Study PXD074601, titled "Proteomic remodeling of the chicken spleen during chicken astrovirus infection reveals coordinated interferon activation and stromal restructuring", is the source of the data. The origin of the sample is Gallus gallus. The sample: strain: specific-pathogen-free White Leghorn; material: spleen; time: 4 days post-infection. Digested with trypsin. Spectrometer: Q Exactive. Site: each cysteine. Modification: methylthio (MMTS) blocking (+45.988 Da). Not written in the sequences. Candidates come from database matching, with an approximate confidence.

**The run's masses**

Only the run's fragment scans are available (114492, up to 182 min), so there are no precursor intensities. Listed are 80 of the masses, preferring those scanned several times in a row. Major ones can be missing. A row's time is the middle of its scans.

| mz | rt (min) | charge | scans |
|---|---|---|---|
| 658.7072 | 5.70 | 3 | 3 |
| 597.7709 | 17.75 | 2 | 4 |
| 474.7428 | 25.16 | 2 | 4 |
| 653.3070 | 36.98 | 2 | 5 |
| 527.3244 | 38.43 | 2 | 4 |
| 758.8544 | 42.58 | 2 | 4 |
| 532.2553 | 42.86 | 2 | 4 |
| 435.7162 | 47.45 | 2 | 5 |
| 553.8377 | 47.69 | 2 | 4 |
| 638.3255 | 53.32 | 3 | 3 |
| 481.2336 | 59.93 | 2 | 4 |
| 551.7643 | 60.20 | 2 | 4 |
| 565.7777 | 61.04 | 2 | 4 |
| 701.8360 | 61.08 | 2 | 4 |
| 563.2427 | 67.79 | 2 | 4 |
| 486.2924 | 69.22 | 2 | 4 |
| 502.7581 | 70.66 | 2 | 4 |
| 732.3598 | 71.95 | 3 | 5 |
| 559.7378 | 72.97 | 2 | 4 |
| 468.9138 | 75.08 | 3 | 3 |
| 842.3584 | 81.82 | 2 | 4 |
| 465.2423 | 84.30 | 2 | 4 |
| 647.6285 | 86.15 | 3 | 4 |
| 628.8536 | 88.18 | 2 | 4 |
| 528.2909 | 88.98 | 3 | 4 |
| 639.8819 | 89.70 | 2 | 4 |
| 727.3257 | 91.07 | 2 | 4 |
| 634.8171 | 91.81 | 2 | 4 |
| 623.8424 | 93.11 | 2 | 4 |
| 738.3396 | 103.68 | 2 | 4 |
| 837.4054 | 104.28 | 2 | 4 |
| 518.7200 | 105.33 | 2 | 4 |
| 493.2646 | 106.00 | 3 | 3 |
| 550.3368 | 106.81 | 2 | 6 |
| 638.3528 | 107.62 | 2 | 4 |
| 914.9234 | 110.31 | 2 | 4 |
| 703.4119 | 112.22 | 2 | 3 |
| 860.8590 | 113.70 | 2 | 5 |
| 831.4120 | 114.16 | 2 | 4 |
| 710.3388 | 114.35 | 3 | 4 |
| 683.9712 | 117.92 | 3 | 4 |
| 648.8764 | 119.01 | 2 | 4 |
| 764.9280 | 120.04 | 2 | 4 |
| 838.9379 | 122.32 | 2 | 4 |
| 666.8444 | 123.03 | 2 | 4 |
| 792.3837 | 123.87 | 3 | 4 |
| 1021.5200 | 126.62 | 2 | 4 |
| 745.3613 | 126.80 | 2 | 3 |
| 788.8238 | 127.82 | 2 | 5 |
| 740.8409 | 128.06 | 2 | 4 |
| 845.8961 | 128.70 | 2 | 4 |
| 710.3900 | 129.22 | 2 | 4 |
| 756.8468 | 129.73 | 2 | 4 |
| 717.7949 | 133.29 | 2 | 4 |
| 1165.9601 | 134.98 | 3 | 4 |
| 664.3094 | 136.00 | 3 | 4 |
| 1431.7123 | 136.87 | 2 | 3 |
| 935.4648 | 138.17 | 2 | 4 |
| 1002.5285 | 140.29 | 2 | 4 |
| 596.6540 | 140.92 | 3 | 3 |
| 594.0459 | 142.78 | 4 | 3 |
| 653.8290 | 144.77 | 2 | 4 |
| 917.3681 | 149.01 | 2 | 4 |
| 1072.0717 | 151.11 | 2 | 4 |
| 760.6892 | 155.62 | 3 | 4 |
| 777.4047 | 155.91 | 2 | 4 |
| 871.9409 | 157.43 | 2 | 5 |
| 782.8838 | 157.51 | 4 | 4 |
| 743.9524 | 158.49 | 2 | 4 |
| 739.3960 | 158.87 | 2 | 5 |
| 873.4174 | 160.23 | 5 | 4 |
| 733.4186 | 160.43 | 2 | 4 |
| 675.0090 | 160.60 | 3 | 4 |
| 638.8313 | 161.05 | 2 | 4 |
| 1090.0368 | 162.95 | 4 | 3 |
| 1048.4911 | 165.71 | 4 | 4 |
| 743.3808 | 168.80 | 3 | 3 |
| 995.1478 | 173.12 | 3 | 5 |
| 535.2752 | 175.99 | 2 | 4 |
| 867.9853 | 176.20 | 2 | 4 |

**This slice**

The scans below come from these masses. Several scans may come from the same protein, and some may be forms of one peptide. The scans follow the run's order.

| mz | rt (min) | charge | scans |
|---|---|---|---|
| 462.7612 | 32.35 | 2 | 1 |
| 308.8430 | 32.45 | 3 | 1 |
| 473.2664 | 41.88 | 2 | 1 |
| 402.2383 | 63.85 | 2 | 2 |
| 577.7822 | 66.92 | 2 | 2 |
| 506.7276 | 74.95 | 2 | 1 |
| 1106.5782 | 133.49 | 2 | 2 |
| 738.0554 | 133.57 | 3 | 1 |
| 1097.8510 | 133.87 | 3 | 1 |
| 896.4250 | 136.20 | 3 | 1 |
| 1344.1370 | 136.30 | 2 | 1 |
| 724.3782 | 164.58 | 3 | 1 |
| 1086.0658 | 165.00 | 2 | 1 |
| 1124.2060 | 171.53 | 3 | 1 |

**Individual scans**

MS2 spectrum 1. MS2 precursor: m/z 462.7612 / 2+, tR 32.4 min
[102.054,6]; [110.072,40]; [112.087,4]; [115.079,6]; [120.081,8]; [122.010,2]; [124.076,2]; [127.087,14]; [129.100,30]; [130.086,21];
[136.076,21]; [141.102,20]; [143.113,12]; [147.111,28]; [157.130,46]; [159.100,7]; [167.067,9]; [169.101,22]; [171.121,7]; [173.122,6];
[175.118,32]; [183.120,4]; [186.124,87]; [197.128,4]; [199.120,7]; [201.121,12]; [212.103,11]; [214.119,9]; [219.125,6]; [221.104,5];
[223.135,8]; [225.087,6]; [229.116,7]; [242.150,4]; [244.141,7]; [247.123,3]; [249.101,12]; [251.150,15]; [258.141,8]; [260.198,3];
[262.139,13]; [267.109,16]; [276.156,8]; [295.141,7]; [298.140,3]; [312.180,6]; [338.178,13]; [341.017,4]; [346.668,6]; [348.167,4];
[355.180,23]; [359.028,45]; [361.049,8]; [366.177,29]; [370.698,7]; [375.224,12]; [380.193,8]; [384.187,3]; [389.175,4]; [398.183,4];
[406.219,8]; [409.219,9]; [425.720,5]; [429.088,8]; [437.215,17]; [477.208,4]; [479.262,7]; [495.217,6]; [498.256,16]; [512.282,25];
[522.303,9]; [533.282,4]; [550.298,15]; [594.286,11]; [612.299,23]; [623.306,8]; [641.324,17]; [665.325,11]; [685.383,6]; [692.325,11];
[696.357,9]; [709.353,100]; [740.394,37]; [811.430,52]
Assignment: IAVEHLDK (prob. 0.99)
Source protein: T-complex protein 1 subunit epsilon (CCT5, Q5F411)
Fragment matches: 811.430 (y7); 110.072 (H immonium); 740.394 (y6); 366.177 (internal VEH); 147.111 (y1); 512.282 (y4); 130.086 (y1-NH3); 437.215 (internal AVEH); 641.324 (y5); 550.298 (b5); 262.139 (y2); 375.224 (y3); 522.303 (a5); 380.193 (internal EHL); 406.219 (y7²⁺); 479.262 (internal VEHL); 370.698 (y6²⁺); 495.217 (internal EHLD); 102.054 (E immonium); 348.167 (internal VEH-H2O)

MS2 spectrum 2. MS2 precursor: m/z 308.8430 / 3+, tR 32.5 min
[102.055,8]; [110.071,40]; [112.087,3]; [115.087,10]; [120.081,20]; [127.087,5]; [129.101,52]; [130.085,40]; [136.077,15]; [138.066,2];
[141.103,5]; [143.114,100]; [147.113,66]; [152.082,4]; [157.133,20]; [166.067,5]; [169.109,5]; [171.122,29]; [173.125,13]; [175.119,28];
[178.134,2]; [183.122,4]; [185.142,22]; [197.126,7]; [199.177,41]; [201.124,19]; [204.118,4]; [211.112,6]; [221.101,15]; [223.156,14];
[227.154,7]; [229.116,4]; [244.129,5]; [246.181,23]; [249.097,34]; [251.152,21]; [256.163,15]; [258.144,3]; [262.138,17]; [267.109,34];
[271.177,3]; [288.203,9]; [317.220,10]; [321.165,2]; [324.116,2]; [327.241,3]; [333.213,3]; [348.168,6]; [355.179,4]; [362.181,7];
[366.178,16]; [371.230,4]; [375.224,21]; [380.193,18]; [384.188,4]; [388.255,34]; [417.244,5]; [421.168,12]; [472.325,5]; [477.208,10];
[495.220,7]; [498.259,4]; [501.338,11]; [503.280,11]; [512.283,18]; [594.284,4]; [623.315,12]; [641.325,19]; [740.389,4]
The same neutral mass as scan 1, in a different charge state and at about the same time. Recurring here: that scan's y1, y2, y3, y4, y5 and y6.
Assignment: IAVEHLDK (prob. 0.99)
Source protein: T-complex protein 1 subunit epsilon (CCT5, Q5F411)
Fragment matches: 147.113 (y1); 129.101 (y1-H2O); 110.071 (H immonium); 130.085 (y1-NH3); 375.224 (y3); 157.133 (a2); 641.325 (y5); 512.283 (y4); 380.193 (internal EHL); 262.138 (y2); 366.178 (internal VEH); 623.315 (y5-H2O); 102.055 (E immonium); 362.181 (internal EHL-H2O); 495.220 (internal EHLD); 348.168 (internal VEH-H2O); 244.129 (y2-H2O); 740.389 (y6); 321.165 (y5²⁺)

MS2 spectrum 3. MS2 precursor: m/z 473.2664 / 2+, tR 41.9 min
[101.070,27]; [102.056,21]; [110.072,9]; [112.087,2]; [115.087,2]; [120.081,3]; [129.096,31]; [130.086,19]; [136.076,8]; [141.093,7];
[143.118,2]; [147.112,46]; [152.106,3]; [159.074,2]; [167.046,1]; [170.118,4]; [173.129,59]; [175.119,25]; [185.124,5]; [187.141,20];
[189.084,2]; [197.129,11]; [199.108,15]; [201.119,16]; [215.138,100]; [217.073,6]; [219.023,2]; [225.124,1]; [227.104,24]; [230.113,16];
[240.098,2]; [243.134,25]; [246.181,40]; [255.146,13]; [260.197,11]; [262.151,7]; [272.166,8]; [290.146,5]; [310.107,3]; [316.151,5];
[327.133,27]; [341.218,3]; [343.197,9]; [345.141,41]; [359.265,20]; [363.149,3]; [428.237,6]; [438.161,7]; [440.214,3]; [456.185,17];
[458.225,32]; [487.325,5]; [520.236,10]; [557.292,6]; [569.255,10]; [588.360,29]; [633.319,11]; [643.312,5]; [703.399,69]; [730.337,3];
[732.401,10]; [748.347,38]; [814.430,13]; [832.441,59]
Assignment: LEDTQLVK (prob. 0.99)
Source protein: T-complex protein 1 subunit epsilon (CCT5, Q5F411)
Fragment matches: 215.138 (a2); 703.399 (y6); 832.441 (y7); 147.112 (y1); 345.141 (internal DTQ); 246.181 (y2); 458.225 (internal DTQL); 101.070 (Q immonium); 327.133 (internal DTQ-H2O); 243.134 (b2); 102.056 (E immonium); 359.265 (y3); 130.086 (y1-NH3); 230.113 (internal TQ); 814.430 (y7-H2O); 569.255 (b5-H2O); 343.197 (y6-H2O²⁺); 487.325 (y4); 341.218 (internal QLV); 225.124 (b2-H2O)

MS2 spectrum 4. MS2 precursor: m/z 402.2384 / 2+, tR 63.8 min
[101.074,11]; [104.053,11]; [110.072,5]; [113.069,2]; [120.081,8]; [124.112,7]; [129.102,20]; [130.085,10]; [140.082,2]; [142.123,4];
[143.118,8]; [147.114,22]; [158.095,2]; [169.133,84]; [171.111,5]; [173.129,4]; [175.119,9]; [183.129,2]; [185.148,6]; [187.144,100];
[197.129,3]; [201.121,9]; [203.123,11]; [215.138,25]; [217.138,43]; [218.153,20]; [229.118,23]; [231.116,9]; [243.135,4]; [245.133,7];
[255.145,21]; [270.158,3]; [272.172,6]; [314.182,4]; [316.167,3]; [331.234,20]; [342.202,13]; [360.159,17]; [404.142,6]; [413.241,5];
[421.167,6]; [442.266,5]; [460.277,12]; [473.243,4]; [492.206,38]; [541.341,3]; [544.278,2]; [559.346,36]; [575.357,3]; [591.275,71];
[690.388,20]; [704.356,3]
Assignment: LMVELAK (prob. 0.99)
Source protein: T-complex protein 1 subunit epsilon (CCT5, Q5F411)
Fragment matches: 217.138 (a2); 559.346 (y5); 147.114 (y1); 690.388 (y6); 129.102 (y1-H2O); 331.234 (y3); 218.153 (y2); 360.159 (internal MVE); 342.202 (internal VEL); 460.277 (y4); 104.053 (M immonium); 130.085 (y1-NH3); 201.121 (y2-NH3); 245.133 (b2); 442.266 (y4-H2O); 413.241 (internal VELA); 473.243 (b4); 541.341 (y5-H2O)

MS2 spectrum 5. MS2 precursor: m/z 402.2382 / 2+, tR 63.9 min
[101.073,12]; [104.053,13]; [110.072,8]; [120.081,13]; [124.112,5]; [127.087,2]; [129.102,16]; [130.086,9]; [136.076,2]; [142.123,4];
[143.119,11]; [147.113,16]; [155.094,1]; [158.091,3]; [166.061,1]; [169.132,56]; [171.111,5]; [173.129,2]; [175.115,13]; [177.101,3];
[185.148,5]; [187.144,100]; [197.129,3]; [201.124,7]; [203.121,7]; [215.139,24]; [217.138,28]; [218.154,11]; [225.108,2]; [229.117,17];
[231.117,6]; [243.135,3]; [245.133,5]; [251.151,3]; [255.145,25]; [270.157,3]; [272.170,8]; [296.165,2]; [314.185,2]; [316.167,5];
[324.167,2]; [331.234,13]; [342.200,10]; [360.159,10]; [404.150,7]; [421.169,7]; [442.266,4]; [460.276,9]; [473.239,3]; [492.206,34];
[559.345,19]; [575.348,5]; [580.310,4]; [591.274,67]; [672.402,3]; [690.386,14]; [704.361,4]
Same precursor as scan 4 and at about the same time. Shared peaks include scan 4's b2, b4, y1, y2, y3, y4, y5 and y6.
Assignment: LMVELAK (prob. 0.99)
Source protein: T-complex protein 1 subunit epsilon (CCT5, Q5F411)
Fragment matches: 217.138 (a2); 559.345 (y5); 129.102 (y1-H2O); 147.113 (y1); 690.386 (y6); 331.234 (y3); 104.053 (M immonium); 218.154 (y2); 360.159 (internal MVE); 342.200 (internal VEL); 130.086 (y1-NH3); 460.276 (y4); 201.124 (y2-NH3); 245.133 (b2); 442.266 (y4-H2O); 473.239 (b4)

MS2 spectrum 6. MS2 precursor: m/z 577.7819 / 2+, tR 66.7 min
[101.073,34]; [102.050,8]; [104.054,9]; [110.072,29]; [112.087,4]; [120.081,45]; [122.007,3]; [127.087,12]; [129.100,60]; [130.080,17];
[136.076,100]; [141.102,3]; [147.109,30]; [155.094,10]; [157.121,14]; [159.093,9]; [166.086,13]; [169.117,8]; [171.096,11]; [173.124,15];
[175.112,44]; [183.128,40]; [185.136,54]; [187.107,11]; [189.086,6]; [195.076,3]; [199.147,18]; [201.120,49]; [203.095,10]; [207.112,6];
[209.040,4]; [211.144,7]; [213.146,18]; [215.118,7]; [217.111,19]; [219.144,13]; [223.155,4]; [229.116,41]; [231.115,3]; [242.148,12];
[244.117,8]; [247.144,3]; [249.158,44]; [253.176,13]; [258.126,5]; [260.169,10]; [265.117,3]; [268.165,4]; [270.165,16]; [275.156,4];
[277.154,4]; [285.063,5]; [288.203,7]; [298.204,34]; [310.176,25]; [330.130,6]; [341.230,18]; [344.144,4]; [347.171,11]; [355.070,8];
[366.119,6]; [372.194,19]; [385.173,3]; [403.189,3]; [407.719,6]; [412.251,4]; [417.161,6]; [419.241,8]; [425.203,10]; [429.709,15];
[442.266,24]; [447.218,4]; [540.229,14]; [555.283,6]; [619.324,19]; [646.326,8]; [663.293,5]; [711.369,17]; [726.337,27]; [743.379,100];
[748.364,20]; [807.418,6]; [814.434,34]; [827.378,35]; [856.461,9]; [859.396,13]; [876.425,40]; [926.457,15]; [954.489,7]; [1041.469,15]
Assignment: LDVTSVDDYK (prob. 0.99)
Source protein: T-complex protein 1 subunit epsilon (CCT5, Q5F411)
Fragment matches: 136.076 (Y immonium); 201.120 (a2); 229.116 (b2); 827.378 (y7); 726.337 (y6); 310.176 (y2); 926.457 (y8); 1041.469 (y9); 540.229 (y4); 425.203 (y3); 330.130 (internal VDD); 417.161 (internal SVDD)

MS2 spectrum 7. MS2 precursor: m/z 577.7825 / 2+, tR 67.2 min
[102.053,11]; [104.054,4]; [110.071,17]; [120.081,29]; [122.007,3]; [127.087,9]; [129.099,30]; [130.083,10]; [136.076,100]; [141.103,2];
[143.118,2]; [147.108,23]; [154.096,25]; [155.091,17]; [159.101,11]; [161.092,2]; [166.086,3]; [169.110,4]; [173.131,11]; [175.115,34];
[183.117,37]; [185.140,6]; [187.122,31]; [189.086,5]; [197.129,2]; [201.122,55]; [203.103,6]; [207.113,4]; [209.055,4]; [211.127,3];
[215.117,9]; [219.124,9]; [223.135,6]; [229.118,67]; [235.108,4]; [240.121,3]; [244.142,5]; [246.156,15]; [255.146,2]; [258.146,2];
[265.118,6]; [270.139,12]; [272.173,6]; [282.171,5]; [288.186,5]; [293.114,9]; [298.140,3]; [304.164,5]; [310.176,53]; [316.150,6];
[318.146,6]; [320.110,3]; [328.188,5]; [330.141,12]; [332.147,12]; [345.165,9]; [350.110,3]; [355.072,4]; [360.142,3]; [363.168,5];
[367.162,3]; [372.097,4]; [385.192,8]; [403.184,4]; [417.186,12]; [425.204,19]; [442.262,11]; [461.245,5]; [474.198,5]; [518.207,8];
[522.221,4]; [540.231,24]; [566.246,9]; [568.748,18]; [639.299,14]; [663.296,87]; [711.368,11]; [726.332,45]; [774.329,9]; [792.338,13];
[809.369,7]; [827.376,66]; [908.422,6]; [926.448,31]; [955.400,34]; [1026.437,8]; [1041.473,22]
Same precursor as scan 6. The peaks in common include scan 6's b2, y2, y3, y4, y6, y7, y8 and y9.
Assignment: LDVTSVDDYK (prob. 0.99)
Source protein: T-complex protein 1 subunit epsilon (CCT5, Q5F411)
Fragment matches: 136.076 (Y immonium); 229.118 (b2); 827.376 (y7); 201.122 (a2); 310.176 (y2); 726.332 (y6); 926.448 (y8); 540.231 (y4); 1041.473 (y9); 425.204 (y3); 639.299 (y5); 809.369 (y7-H2O); 316.150 (internal DVT); 189.086 (internal TS); 328.188 (b3); 522.221 (y4-H2O); 403.184 (internal DVTS); 298.140 (internal DVT-H2O); 161.092 (internal TS-CO)

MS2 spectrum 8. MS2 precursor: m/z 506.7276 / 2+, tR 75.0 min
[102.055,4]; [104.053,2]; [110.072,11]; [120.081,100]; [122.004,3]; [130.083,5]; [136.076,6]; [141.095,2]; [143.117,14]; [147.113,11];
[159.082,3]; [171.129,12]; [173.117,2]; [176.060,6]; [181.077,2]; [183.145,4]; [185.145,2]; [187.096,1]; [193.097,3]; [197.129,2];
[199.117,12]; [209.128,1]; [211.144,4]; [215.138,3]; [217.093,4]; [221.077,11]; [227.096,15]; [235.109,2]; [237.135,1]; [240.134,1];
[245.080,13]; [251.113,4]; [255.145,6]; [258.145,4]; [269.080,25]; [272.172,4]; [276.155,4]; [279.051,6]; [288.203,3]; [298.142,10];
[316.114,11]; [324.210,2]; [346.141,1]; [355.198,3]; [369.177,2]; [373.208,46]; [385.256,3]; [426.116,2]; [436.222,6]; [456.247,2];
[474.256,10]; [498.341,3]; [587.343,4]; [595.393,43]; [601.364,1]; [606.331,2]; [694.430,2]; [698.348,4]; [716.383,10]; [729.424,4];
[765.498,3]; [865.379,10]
Assignment: FCELTPEK (prob. 0.99)
Source protein: T-complex protein 1 subunit epsilon (CCT5, Q5F411)
Fragment matches: 120.081 (F immonium); 373.208 (y3); 269.080 (a2); 147.113 (y1); 865.379 (y7); 474.256 (y4); 716.383 (y6); 102.055 (E immonium); 276.155 (y2); 258.145 (y2-H2O); 587.343 (y5); 215.138 (internal LT); 355.198 (y3-H2O); 456.247 (y4-H2O); 426.116 (b3); 197.129 (internal LT-H2O)
Likely also present: EDAVPILPR/2 at m/z 505.29, with 272.172 (y2); 316.114 (b3); 385.256 (y3); 498.341 (y4); 595.393 (y5); 765.498 (y7)

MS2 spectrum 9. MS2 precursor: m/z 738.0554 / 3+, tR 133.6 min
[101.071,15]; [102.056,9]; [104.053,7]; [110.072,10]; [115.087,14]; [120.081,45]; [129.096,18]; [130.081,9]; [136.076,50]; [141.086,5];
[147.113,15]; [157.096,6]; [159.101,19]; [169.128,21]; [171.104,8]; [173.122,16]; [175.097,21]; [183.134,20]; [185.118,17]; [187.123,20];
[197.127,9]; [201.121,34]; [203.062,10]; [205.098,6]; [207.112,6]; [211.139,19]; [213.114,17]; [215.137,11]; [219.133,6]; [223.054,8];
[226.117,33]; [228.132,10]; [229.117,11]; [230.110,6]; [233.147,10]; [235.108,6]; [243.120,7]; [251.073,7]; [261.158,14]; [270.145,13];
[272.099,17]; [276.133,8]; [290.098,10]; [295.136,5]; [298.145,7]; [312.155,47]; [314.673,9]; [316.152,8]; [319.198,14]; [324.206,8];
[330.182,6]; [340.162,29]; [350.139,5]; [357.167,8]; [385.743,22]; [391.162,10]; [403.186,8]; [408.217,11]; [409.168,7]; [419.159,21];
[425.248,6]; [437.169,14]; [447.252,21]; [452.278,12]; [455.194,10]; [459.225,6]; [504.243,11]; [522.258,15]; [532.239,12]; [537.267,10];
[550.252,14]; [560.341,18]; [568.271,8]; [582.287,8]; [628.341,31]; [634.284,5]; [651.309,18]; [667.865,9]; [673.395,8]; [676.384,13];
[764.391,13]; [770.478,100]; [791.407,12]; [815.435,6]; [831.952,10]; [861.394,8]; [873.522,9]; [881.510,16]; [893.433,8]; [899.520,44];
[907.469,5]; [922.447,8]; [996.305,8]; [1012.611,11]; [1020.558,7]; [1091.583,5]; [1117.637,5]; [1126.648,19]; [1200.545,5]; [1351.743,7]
Assignment: ISDSFPVDPQNIEPLIQTAK (prob. 0.99)
Source protein: T-complex protein 1 subunit epsilon (CCT5, Q5F411)
Fragment matches: 770.478 (y7); 312.155 (internal PVD); 120.081 (F immonium); 899.520 (y8); 201.121 (b2); 340.162 (internal PQN); 385.743 (y7²⁺); 447.252 (y4); 1126.648 (y10); 651.309 (internal PVDPQN); 560.341 (y5); 881.510 (y8-H2O); 522.258 (a5); 101.071 (Q immonium); 147.113 (y1); 319.198 (y3); 437.169 (internal SDSF); 550.252 (b5); 676.384 (y12²⁺); 532.239 (b5-H2O); 1012.611 (y9); 290.098 (internal SDS); 537.267 (internal PVDPQ); 831.952 (y15²⁺); 667.865 (y12-NH3²⁺); 102.056 (E immonium); 582.287 (internal PQNIE); 403.186 (b4); 861.394 (b8); 316.152 (b3); 298.145 (b3-H2O); 1351.743 (y12); 459.225 (internal FPVD); 1200.545 (b11)

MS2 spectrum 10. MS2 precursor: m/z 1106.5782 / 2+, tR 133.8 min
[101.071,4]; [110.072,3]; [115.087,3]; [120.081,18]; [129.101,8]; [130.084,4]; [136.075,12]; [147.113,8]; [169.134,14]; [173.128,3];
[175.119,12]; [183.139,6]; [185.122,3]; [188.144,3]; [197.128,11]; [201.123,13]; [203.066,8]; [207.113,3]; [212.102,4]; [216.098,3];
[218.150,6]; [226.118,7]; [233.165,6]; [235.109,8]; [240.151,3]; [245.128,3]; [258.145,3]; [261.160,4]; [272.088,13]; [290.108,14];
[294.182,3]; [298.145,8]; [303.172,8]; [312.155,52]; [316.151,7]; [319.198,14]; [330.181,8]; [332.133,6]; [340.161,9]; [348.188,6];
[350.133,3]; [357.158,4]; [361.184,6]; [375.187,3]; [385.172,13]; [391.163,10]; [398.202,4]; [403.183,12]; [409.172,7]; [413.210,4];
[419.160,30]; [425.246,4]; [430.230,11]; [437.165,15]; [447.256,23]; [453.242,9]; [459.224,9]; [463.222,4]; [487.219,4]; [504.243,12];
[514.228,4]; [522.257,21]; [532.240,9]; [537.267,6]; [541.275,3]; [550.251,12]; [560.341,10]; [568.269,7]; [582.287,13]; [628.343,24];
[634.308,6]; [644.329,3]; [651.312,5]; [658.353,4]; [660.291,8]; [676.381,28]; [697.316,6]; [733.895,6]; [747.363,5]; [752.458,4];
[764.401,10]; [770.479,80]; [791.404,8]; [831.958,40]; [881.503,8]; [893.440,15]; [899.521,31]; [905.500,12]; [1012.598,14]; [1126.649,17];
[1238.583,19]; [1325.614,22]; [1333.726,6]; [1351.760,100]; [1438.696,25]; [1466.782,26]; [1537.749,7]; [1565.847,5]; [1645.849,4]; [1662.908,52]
The same neutral mass as scan 9, in a different charge state and at about the same time. Shared peaks include that scan's y5, y7, y8, y9, y10, y12, y12²⁺ and y15²⁺.
Assignment: ISDSFPVDPQNIEPLIQTAK (prob. 0.99)
Source protein: T-complex protein 1 subunit epsilon (CCT5, Q5F411)
Fragment matches: 1351.760 (y12); 770.479 (y7); 312.155 (internal PVD); 1662.908 (y15); 831.958 (y15²⁺); 899.521 (y8); 676.381 (y12²⁺); 1466.782 (y13); 447.256 (y4); 522.257 (a5); 120.081 (F immonium); 1126.649 (y10); 437.165 (internal SDSF); 169.134 (internal PV-CO); 319.198 (y3); 1012.598 (y9); 582.287 (internal PQNIE); 385.172 (b4-H2O); 201.123 (b2); 550.251 (b5); 905.500 (y16²⁺); 403.183 (b4); 430.230 (y4-NH3); 197.128 (internal PV); 560.341 (y5); 459.224 (internal FPVD); 340.161 (internal PQN); 532.240 (b5-H2O); 147.113 (y1); 235.109 (internal SF); 203.066 (internal SD); 881.503 (y8-H2O); 129.101 (y1-H2O); 226.118 (internal PQ); 316.151 (b3); 733.895 (y13²⁺); 218.150 (y2); 537.267 (internal PVDPQ); 651.312 (internal PVDPQN); 1565.847 (y14); 101.071 (Q immonium); 375.187 (a4); 350.133 (internal DSF); 207.113 (internal SF-CO); 245.128 (internal FP); 173.128 (a2)

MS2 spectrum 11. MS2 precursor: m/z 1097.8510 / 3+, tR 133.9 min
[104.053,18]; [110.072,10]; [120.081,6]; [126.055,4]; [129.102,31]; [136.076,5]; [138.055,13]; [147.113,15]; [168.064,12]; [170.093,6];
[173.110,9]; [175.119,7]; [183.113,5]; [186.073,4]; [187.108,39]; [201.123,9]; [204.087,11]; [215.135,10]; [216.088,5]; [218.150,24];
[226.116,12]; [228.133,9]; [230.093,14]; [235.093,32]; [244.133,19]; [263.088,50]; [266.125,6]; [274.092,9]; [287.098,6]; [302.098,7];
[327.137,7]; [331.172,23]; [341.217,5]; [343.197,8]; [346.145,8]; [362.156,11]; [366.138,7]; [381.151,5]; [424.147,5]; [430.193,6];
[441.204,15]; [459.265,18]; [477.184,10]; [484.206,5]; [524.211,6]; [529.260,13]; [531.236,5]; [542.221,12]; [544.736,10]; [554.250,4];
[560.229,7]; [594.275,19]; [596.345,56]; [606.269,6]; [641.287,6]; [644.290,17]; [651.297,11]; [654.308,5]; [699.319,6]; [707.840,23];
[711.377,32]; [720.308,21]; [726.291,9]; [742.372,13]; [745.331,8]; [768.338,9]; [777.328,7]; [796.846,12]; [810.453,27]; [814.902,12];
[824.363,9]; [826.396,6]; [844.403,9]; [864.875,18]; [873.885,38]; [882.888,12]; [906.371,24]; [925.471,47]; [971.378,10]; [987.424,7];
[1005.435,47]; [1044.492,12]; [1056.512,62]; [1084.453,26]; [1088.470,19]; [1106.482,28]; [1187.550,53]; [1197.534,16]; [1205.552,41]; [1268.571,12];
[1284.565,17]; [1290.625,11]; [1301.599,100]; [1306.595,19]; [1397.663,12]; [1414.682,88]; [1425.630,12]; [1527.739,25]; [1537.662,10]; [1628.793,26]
Assignment: MMVDKDGEVTVTNDGATILNMMDVDHQIAK (prob. 0.99)
Source protein: T-complex protein 1 subunit epsilon (CCT5, Q5F411)
Fragment matches: 1301.599 (y11); 1414.682 (y12); 1056.512 (y9); 596.345 (y5); 1187.550 (y10); 263.088 (b2); 925.471 (y8); 1005.435 (b9); 1205.552 (b11); 873.885 (b17-H2O²⁺); 235.093 (a2); 711.377 (y6); 129.102 (y1-H2O); 1106.482 (b10); 810.453 (y7); 1628.793 (y14); 1527.739 (y13); 906.371 (b8); 218.150 (y2); 707.840 (y12²⁺); 720.308 (b6); 594.275 (y10²⁺); 1088.470 (b10-H2O); 1306.595 (b12); 104.053 (M immonium); 1284.565 (y11-NH3); 147.113 (y1); 1397.663 (y12-NH3); 814.902 (y14²⁺); 1044.492 (b20-NH3²⁺); 796.846 (b15²⁺); 882.888 (b17²⁺); 362.156 (b3); 651.297 (y11²⁺); 544.736 (b10-H2O²⁺); 110.072 (H immonium); 477.184 (b4); 201.123 (y2-NH3); 228.133 (internal LN); 768.338 (b14²⁺); 346.145 (internal MVD); 343.197 (internal VDK); 987.424 (b9-H2O); 302.098 (internal DGE); 777.328 (b7); 287.098 (internal NDG); 430.193 (internal KDGE); 699.319 (y12-NH3²⁺); 266.125 (internal HQ); 381.151 (internal DHQ); 341.217 (internal ILN)

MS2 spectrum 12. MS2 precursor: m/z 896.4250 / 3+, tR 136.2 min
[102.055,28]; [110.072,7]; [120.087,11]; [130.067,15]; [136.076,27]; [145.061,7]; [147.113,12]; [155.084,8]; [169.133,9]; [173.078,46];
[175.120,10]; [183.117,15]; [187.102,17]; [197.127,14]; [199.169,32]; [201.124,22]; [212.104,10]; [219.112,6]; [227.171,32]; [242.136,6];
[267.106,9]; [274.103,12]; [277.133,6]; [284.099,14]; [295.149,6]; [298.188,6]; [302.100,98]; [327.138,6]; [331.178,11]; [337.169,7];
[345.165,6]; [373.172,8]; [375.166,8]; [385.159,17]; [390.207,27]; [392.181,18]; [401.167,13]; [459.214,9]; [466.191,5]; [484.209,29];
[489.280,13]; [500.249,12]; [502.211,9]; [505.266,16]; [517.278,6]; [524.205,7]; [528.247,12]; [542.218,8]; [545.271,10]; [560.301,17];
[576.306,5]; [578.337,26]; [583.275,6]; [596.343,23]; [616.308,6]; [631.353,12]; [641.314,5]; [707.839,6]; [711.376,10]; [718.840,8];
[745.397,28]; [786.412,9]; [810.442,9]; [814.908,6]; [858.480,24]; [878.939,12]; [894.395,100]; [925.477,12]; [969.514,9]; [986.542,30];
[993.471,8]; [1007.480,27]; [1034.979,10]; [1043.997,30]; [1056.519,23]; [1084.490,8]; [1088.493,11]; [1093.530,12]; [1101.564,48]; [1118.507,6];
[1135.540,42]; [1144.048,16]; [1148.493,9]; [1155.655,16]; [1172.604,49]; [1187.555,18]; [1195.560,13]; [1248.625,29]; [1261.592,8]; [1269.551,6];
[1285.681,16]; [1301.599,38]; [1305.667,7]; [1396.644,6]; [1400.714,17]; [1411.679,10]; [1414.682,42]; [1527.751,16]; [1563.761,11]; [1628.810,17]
Relative to scan 11, the neutral mass is about 604.28 Da lighter. Shared peaks include that scan's y9, y10, y11, y12, y12²⁺, y13, y14 and y14²⁺. Moved by the same mass: that scan's b8 to 302.100 (b3 here), b9 to 401.167 (b4 here), b10 to 502.211 (b5 here).
Assignment: DGEVTVTNDGATILNMMDVDHQIAK (prob. 0.99)
Source protein: T-complex protein 1 subunit epsilon (CCT5, Q5F411)
Fragment matches: 302.100 (b3); 1414.682 (y12); 1135.540 (y21-NH3²⁺); 1301.599 (y11); 1043.997 (y19²⁺); 484.209 (b5-H2O); 102.055 (E immonium); 596.343 (y5); 1056.519 (y9); 201.124 (y2-NH3); 1187.555 (y10); 1628.810 (y14); 1527.751 (y13); 1144.048 (y21²⁺); 401.167 (b4); 925.477 (y8); 147.113 (y1); 1093.530 (y20²⁺); 878.939 (y16²⁺); 274.103 (a3); 711.376 (y6); 1034.979 (y19-H2O²⁺); 502.211 (b5); 810.442 (y7); 373.172 (a4); 993.471 (y18²⁺); 145.061 (a2); 110.072 (H immonium); 814.908 (y14²⁺); 583.275 (b6-H2O); 707.839 (y12²⁺)
Likely also present: LGPNYLQIPVNCPYR/2 at m/z 896.95, with 175.120 (y1); 545.271 (b5); 786.412 (b7); 894.395 (y7); 1007.480 (y8); 1248.625 (y10); 1411.679 (y11)

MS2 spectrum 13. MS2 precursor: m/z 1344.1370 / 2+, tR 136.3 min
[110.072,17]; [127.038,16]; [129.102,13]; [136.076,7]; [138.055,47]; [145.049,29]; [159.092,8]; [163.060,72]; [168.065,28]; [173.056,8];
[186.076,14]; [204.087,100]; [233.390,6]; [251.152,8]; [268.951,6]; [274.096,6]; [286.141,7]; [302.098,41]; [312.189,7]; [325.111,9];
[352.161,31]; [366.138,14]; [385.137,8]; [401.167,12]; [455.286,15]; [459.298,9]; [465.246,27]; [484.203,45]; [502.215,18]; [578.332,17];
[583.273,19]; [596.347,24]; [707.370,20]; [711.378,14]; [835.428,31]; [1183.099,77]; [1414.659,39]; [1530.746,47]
The same neutral mass as scan 12, in a different charge state and at about the same time. The peaks in common include that scan's b3, b4, b5, y5 and y6.
Assignment: DGEVTVTNDGATILNMMDVDHQIAK (prob. 0.90)
Source protein: T-complex protein 1 subunit epsilon (CCT5, Q5F411)
Fragment matches: 484.203 (b5-H2O); 302.098 (b3); 352.161 (internal VDH); 596.347 (y5); 583.273 (b6-H2O); 502.215 (b5); 110.072 (H immonium); 711.378 (y6); 129.102 (y1-H2O); 401.167 (b4); 459.298 (y4); 173.056 (b2); 286.141 (internal GEV)

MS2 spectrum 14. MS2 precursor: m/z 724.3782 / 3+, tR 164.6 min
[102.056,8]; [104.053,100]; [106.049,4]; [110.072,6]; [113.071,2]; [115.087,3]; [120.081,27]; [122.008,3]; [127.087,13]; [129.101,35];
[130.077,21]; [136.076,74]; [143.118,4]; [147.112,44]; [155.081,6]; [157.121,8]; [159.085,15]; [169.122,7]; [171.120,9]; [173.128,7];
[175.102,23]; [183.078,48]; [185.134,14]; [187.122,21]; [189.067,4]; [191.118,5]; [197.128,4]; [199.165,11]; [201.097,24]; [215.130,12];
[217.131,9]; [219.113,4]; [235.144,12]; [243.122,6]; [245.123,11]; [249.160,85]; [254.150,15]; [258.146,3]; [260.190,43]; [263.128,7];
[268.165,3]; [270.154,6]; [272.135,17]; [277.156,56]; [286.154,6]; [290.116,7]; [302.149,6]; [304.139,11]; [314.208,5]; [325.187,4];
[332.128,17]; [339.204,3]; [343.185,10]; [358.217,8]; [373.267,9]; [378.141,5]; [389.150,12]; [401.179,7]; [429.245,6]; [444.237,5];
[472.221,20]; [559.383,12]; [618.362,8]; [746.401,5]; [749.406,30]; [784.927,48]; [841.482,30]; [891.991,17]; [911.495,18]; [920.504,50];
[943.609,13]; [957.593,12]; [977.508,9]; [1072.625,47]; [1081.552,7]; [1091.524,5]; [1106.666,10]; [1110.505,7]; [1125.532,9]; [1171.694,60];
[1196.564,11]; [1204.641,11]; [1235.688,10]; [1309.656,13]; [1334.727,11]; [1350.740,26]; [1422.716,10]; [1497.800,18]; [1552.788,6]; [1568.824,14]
Assignment: [Acetyl]-SAMGTLAFDEYGRPFLILK (prob. 0.99)
Source protein: T-complex protein 1 subunit epsilon (CCT5, Q5F411)
Fragment matches: 104.053 (M immonium); 136.076 (Y immonium); 920.504 (y16²⁺); 183.078 (b2-H2O); 784.927 (y13²⁺); 147.112 (y1); 129.101 (y1-H2O); 841.482 (y14²⁺); 749.406 (y12²⁺); 120.081 (F immonium); 1350.740 (y11); 1497.800 (y12); 911.495 (y16-H2O²⁺); 891.991 (y15²⁺); 332.128 (b3); 1568.824 (y13); 943.609 (y8); 389.150 (b4); 1106.666 (y9); 977.508 (y17-NH3²⁺); 102.056 (a1); 618.362 (y10²⁺); 290.116 (internal MGT); 191.118 (internal AF-CO); 219.113 (internal AF)
Likely also present: IYVDDGLISLLVK/2 at m/z 724.42, with 277.156 (b2); 559.383 (y5); 957.593 (y9); 1072.625 (y10); 1171.694 (y11)

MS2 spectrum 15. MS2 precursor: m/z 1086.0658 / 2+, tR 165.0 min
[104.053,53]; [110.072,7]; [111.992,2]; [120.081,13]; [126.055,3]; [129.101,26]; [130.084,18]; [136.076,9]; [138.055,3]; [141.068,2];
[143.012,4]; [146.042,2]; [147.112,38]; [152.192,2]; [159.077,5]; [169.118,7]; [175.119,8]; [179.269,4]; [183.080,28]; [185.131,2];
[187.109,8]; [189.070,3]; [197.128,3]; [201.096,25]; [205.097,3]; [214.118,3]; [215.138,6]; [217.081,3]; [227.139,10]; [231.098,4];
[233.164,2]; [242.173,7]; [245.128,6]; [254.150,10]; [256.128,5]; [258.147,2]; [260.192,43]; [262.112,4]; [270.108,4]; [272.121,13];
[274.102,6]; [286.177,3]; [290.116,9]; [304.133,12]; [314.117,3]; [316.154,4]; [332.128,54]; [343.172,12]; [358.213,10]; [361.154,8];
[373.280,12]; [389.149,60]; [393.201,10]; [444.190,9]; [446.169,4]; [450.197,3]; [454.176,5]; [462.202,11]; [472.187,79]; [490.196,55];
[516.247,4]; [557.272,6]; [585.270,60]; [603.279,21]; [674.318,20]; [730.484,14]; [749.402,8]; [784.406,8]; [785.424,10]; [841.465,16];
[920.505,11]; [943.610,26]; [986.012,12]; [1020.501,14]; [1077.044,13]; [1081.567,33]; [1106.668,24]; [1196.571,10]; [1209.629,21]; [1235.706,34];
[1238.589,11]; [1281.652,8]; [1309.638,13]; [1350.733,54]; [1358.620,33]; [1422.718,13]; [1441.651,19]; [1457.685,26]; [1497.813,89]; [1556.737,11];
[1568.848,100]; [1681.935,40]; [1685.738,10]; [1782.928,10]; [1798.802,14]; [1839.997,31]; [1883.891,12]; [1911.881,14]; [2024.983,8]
The same neutral mass as scan 14, in a different charge state and at about the same time. Shared peaks include that scan's y8, y9, y11, y12, y12²⁺, y13, y14²⁺ and y16²⁺.
Assignment: [Acetyl]-SAMGTLAFDEYGRPFLILK (prob. 0.99)
Source protein: T-complex protein 1 subunit epsilon (CCT5, Q5F411)
Fragment matches: 1568.848 (y13); 1497.813 (y12); 472.187 (b5-H2O); 585.270 (b6-H2O); 389.149 (b4); 490.196 (b5); 1350.733 (y11); 332.128 (b3); 104.053 (M immonium); 260.192 (y2); 1681.935 (y14); 147.112 (y1); 1235.706 (y10); 1839.997 (y16); 129.101 (y1-H2O); 943.610 (y8); 1106.668 (y9); 603.279 (b6); 674.318 (b7); 1441.651 (b13); 130.084 (y1-NH3); 841.465 (y14²⁺); 730.484 (y6); 120.081 (F immonium); 1077.044 (p-H2O²⁺); 373.280 (y3); 986.012 (y17²⁺); 304.133 (a3); 462.202 (a5); 920.505 (y16²⁺); 358.213 (internal PFL); 1685.738 (b15); 136.076 (Y immonium); 290.116 (internal MGT); 749.402 (y12²⁺); 361.154 (a4); 2024.983 (b18); 245.128 (internal PF); 215.138 (internal TL); 159.077 (internal GT); 189.070 (internal MG); 286.177 (internal TLA); 314.117 (b3-H2O); 197.128 (internal TL-H2O)
Likely also present: LSADTEVVCGAPSIYLDFAR/2 at m/z 1087.02, with 175.119 (y1); 1081.567 (y9); 1209.629 (y11); 1358.620 (y12); 1457.685 (y13)

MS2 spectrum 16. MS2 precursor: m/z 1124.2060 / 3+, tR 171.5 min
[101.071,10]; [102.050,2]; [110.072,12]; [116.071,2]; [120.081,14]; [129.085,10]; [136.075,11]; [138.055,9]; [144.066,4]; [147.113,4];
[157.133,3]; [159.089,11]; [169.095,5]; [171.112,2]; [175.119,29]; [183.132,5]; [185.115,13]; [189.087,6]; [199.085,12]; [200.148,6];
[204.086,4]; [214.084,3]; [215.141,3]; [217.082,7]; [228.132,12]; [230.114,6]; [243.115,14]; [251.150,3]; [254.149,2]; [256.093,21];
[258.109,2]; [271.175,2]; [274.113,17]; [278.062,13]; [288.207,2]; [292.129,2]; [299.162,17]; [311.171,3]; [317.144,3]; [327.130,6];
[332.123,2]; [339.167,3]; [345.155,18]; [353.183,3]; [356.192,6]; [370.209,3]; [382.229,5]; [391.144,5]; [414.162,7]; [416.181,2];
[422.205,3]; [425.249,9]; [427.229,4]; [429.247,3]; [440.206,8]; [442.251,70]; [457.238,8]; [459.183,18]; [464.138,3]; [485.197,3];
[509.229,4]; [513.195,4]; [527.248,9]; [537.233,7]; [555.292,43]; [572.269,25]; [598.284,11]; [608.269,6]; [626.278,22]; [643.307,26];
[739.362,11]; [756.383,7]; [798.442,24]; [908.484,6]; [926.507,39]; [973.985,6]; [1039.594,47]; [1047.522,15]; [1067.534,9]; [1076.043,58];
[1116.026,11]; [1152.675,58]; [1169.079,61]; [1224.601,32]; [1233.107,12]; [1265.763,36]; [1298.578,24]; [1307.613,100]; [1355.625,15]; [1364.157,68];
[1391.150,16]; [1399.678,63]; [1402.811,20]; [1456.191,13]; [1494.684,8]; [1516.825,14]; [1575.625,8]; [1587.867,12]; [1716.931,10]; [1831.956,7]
Assignment: DTGANLAICQWGFDDEANHLLLQNELPAVR at M+1 (prob. 0.99)
Source protein: T-complex protein 1 subunit epsilon (CCT5, Q5F411)
Fragment matches: 1307.613 (y22²⁺); 1364.157 (y23²⁺); 1399.678 (y24²⁺); 1169.079 (y20²⁺); 1076.043 (y19²⁺); 1152.675 (y10); 1039.594 (y9); 926.507 (y8); 1265.763 (y11); 1224.601 (y21-NH3²⁺); 175.119 (y1); 643.307 (b7); 572.269 (b6); 798.442 (y7); 626.278 (b7-NH3); 256.093 (b3-H2O); 1402.811 (y12); 459.183 (b5); 1391.150 (y24-NH3²⁺); 1355.625 (y23-NH3²⁺); 1047.522 (y18²⁺); 120.081 (F immonium); 1456.191 (y25²⁺); 278.062 (internal CQ); 110.072 (H immonium); 1587.867 (y14); 1233.107 (y21²⁺); 739.362 (b8-NH3); 1716.931 (y15); 101.071 (Q immonium); 129.085 (y2-NH3²⁺); 1067.534 (y19-NH3²⁺); 425.249 (y4-NH3); 217.082 (b2); 1831.956 (y16); 756.383 (b8); 327.130 (b4-H2O); 973.985 (y17²⁺); 356.192 (internal LQN); 189.087 (a2); 230.114 (internal TGA); 908.484 (y8-H2O); 169.095 (internal PA); 391.144 (internal ICQ); 251.150 (internal HL); 464.138 (internal CQW); 370.209 (internal ANLA); 171.112 (internal AV)

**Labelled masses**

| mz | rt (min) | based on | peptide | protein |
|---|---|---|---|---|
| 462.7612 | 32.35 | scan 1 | IAVEHLDK | CCT5 |
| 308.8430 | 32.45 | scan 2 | IAVEHLDK | CCT5 |
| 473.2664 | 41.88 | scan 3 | LEDTQLVK | CCT5 |
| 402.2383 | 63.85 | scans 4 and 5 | LMVELAK | CCT5 |
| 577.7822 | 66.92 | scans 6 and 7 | LDVTSVDDYK | CCT5 |
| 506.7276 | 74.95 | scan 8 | FCELTPEK | CCT5 |
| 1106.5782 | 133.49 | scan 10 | ISDSFPVDPQNIEPLIQTAK | CCT5 |
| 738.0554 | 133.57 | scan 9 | ISDSFPVDPQNIEPLIQTAK | CCT5 |
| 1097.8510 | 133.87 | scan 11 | MMVDKDGEVTVTNDGATILNMMDVDHQIAK | CCT5 |
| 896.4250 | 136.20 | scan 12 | DGEVTVTNDGATILNMMDVDHQIAK | CCT5 |
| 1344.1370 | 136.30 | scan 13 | DGEVTVTNDGATILNMMDVDHQIAK | CCT5 |
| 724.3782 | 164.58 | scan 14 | [Acetyl]-SAMGTLAFDEYGRPFLILK | CCT5 |
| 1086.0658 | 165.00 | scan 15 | [Acetyl]-SAMGTLAFDEYGRPFLILK | CCT5 |
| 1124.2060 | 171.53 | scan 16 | DTGANLAICQWGFDDEANHLLLQNELPAVR at M+1 | CCT5 |

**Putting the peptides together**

- Scans 1, 2, 3, 4, 5, 6, 7, 8, 9, 10, 11, 12, 13, 14, 15 and 16: 10 peptides of T-complex protein 1 subunit epsilon (CCT5, Q5F411). These scans cover residues 2-20, 60-96, 143-170, 219-226, 266-275, 294-323 and 345-352 of its 541 residues.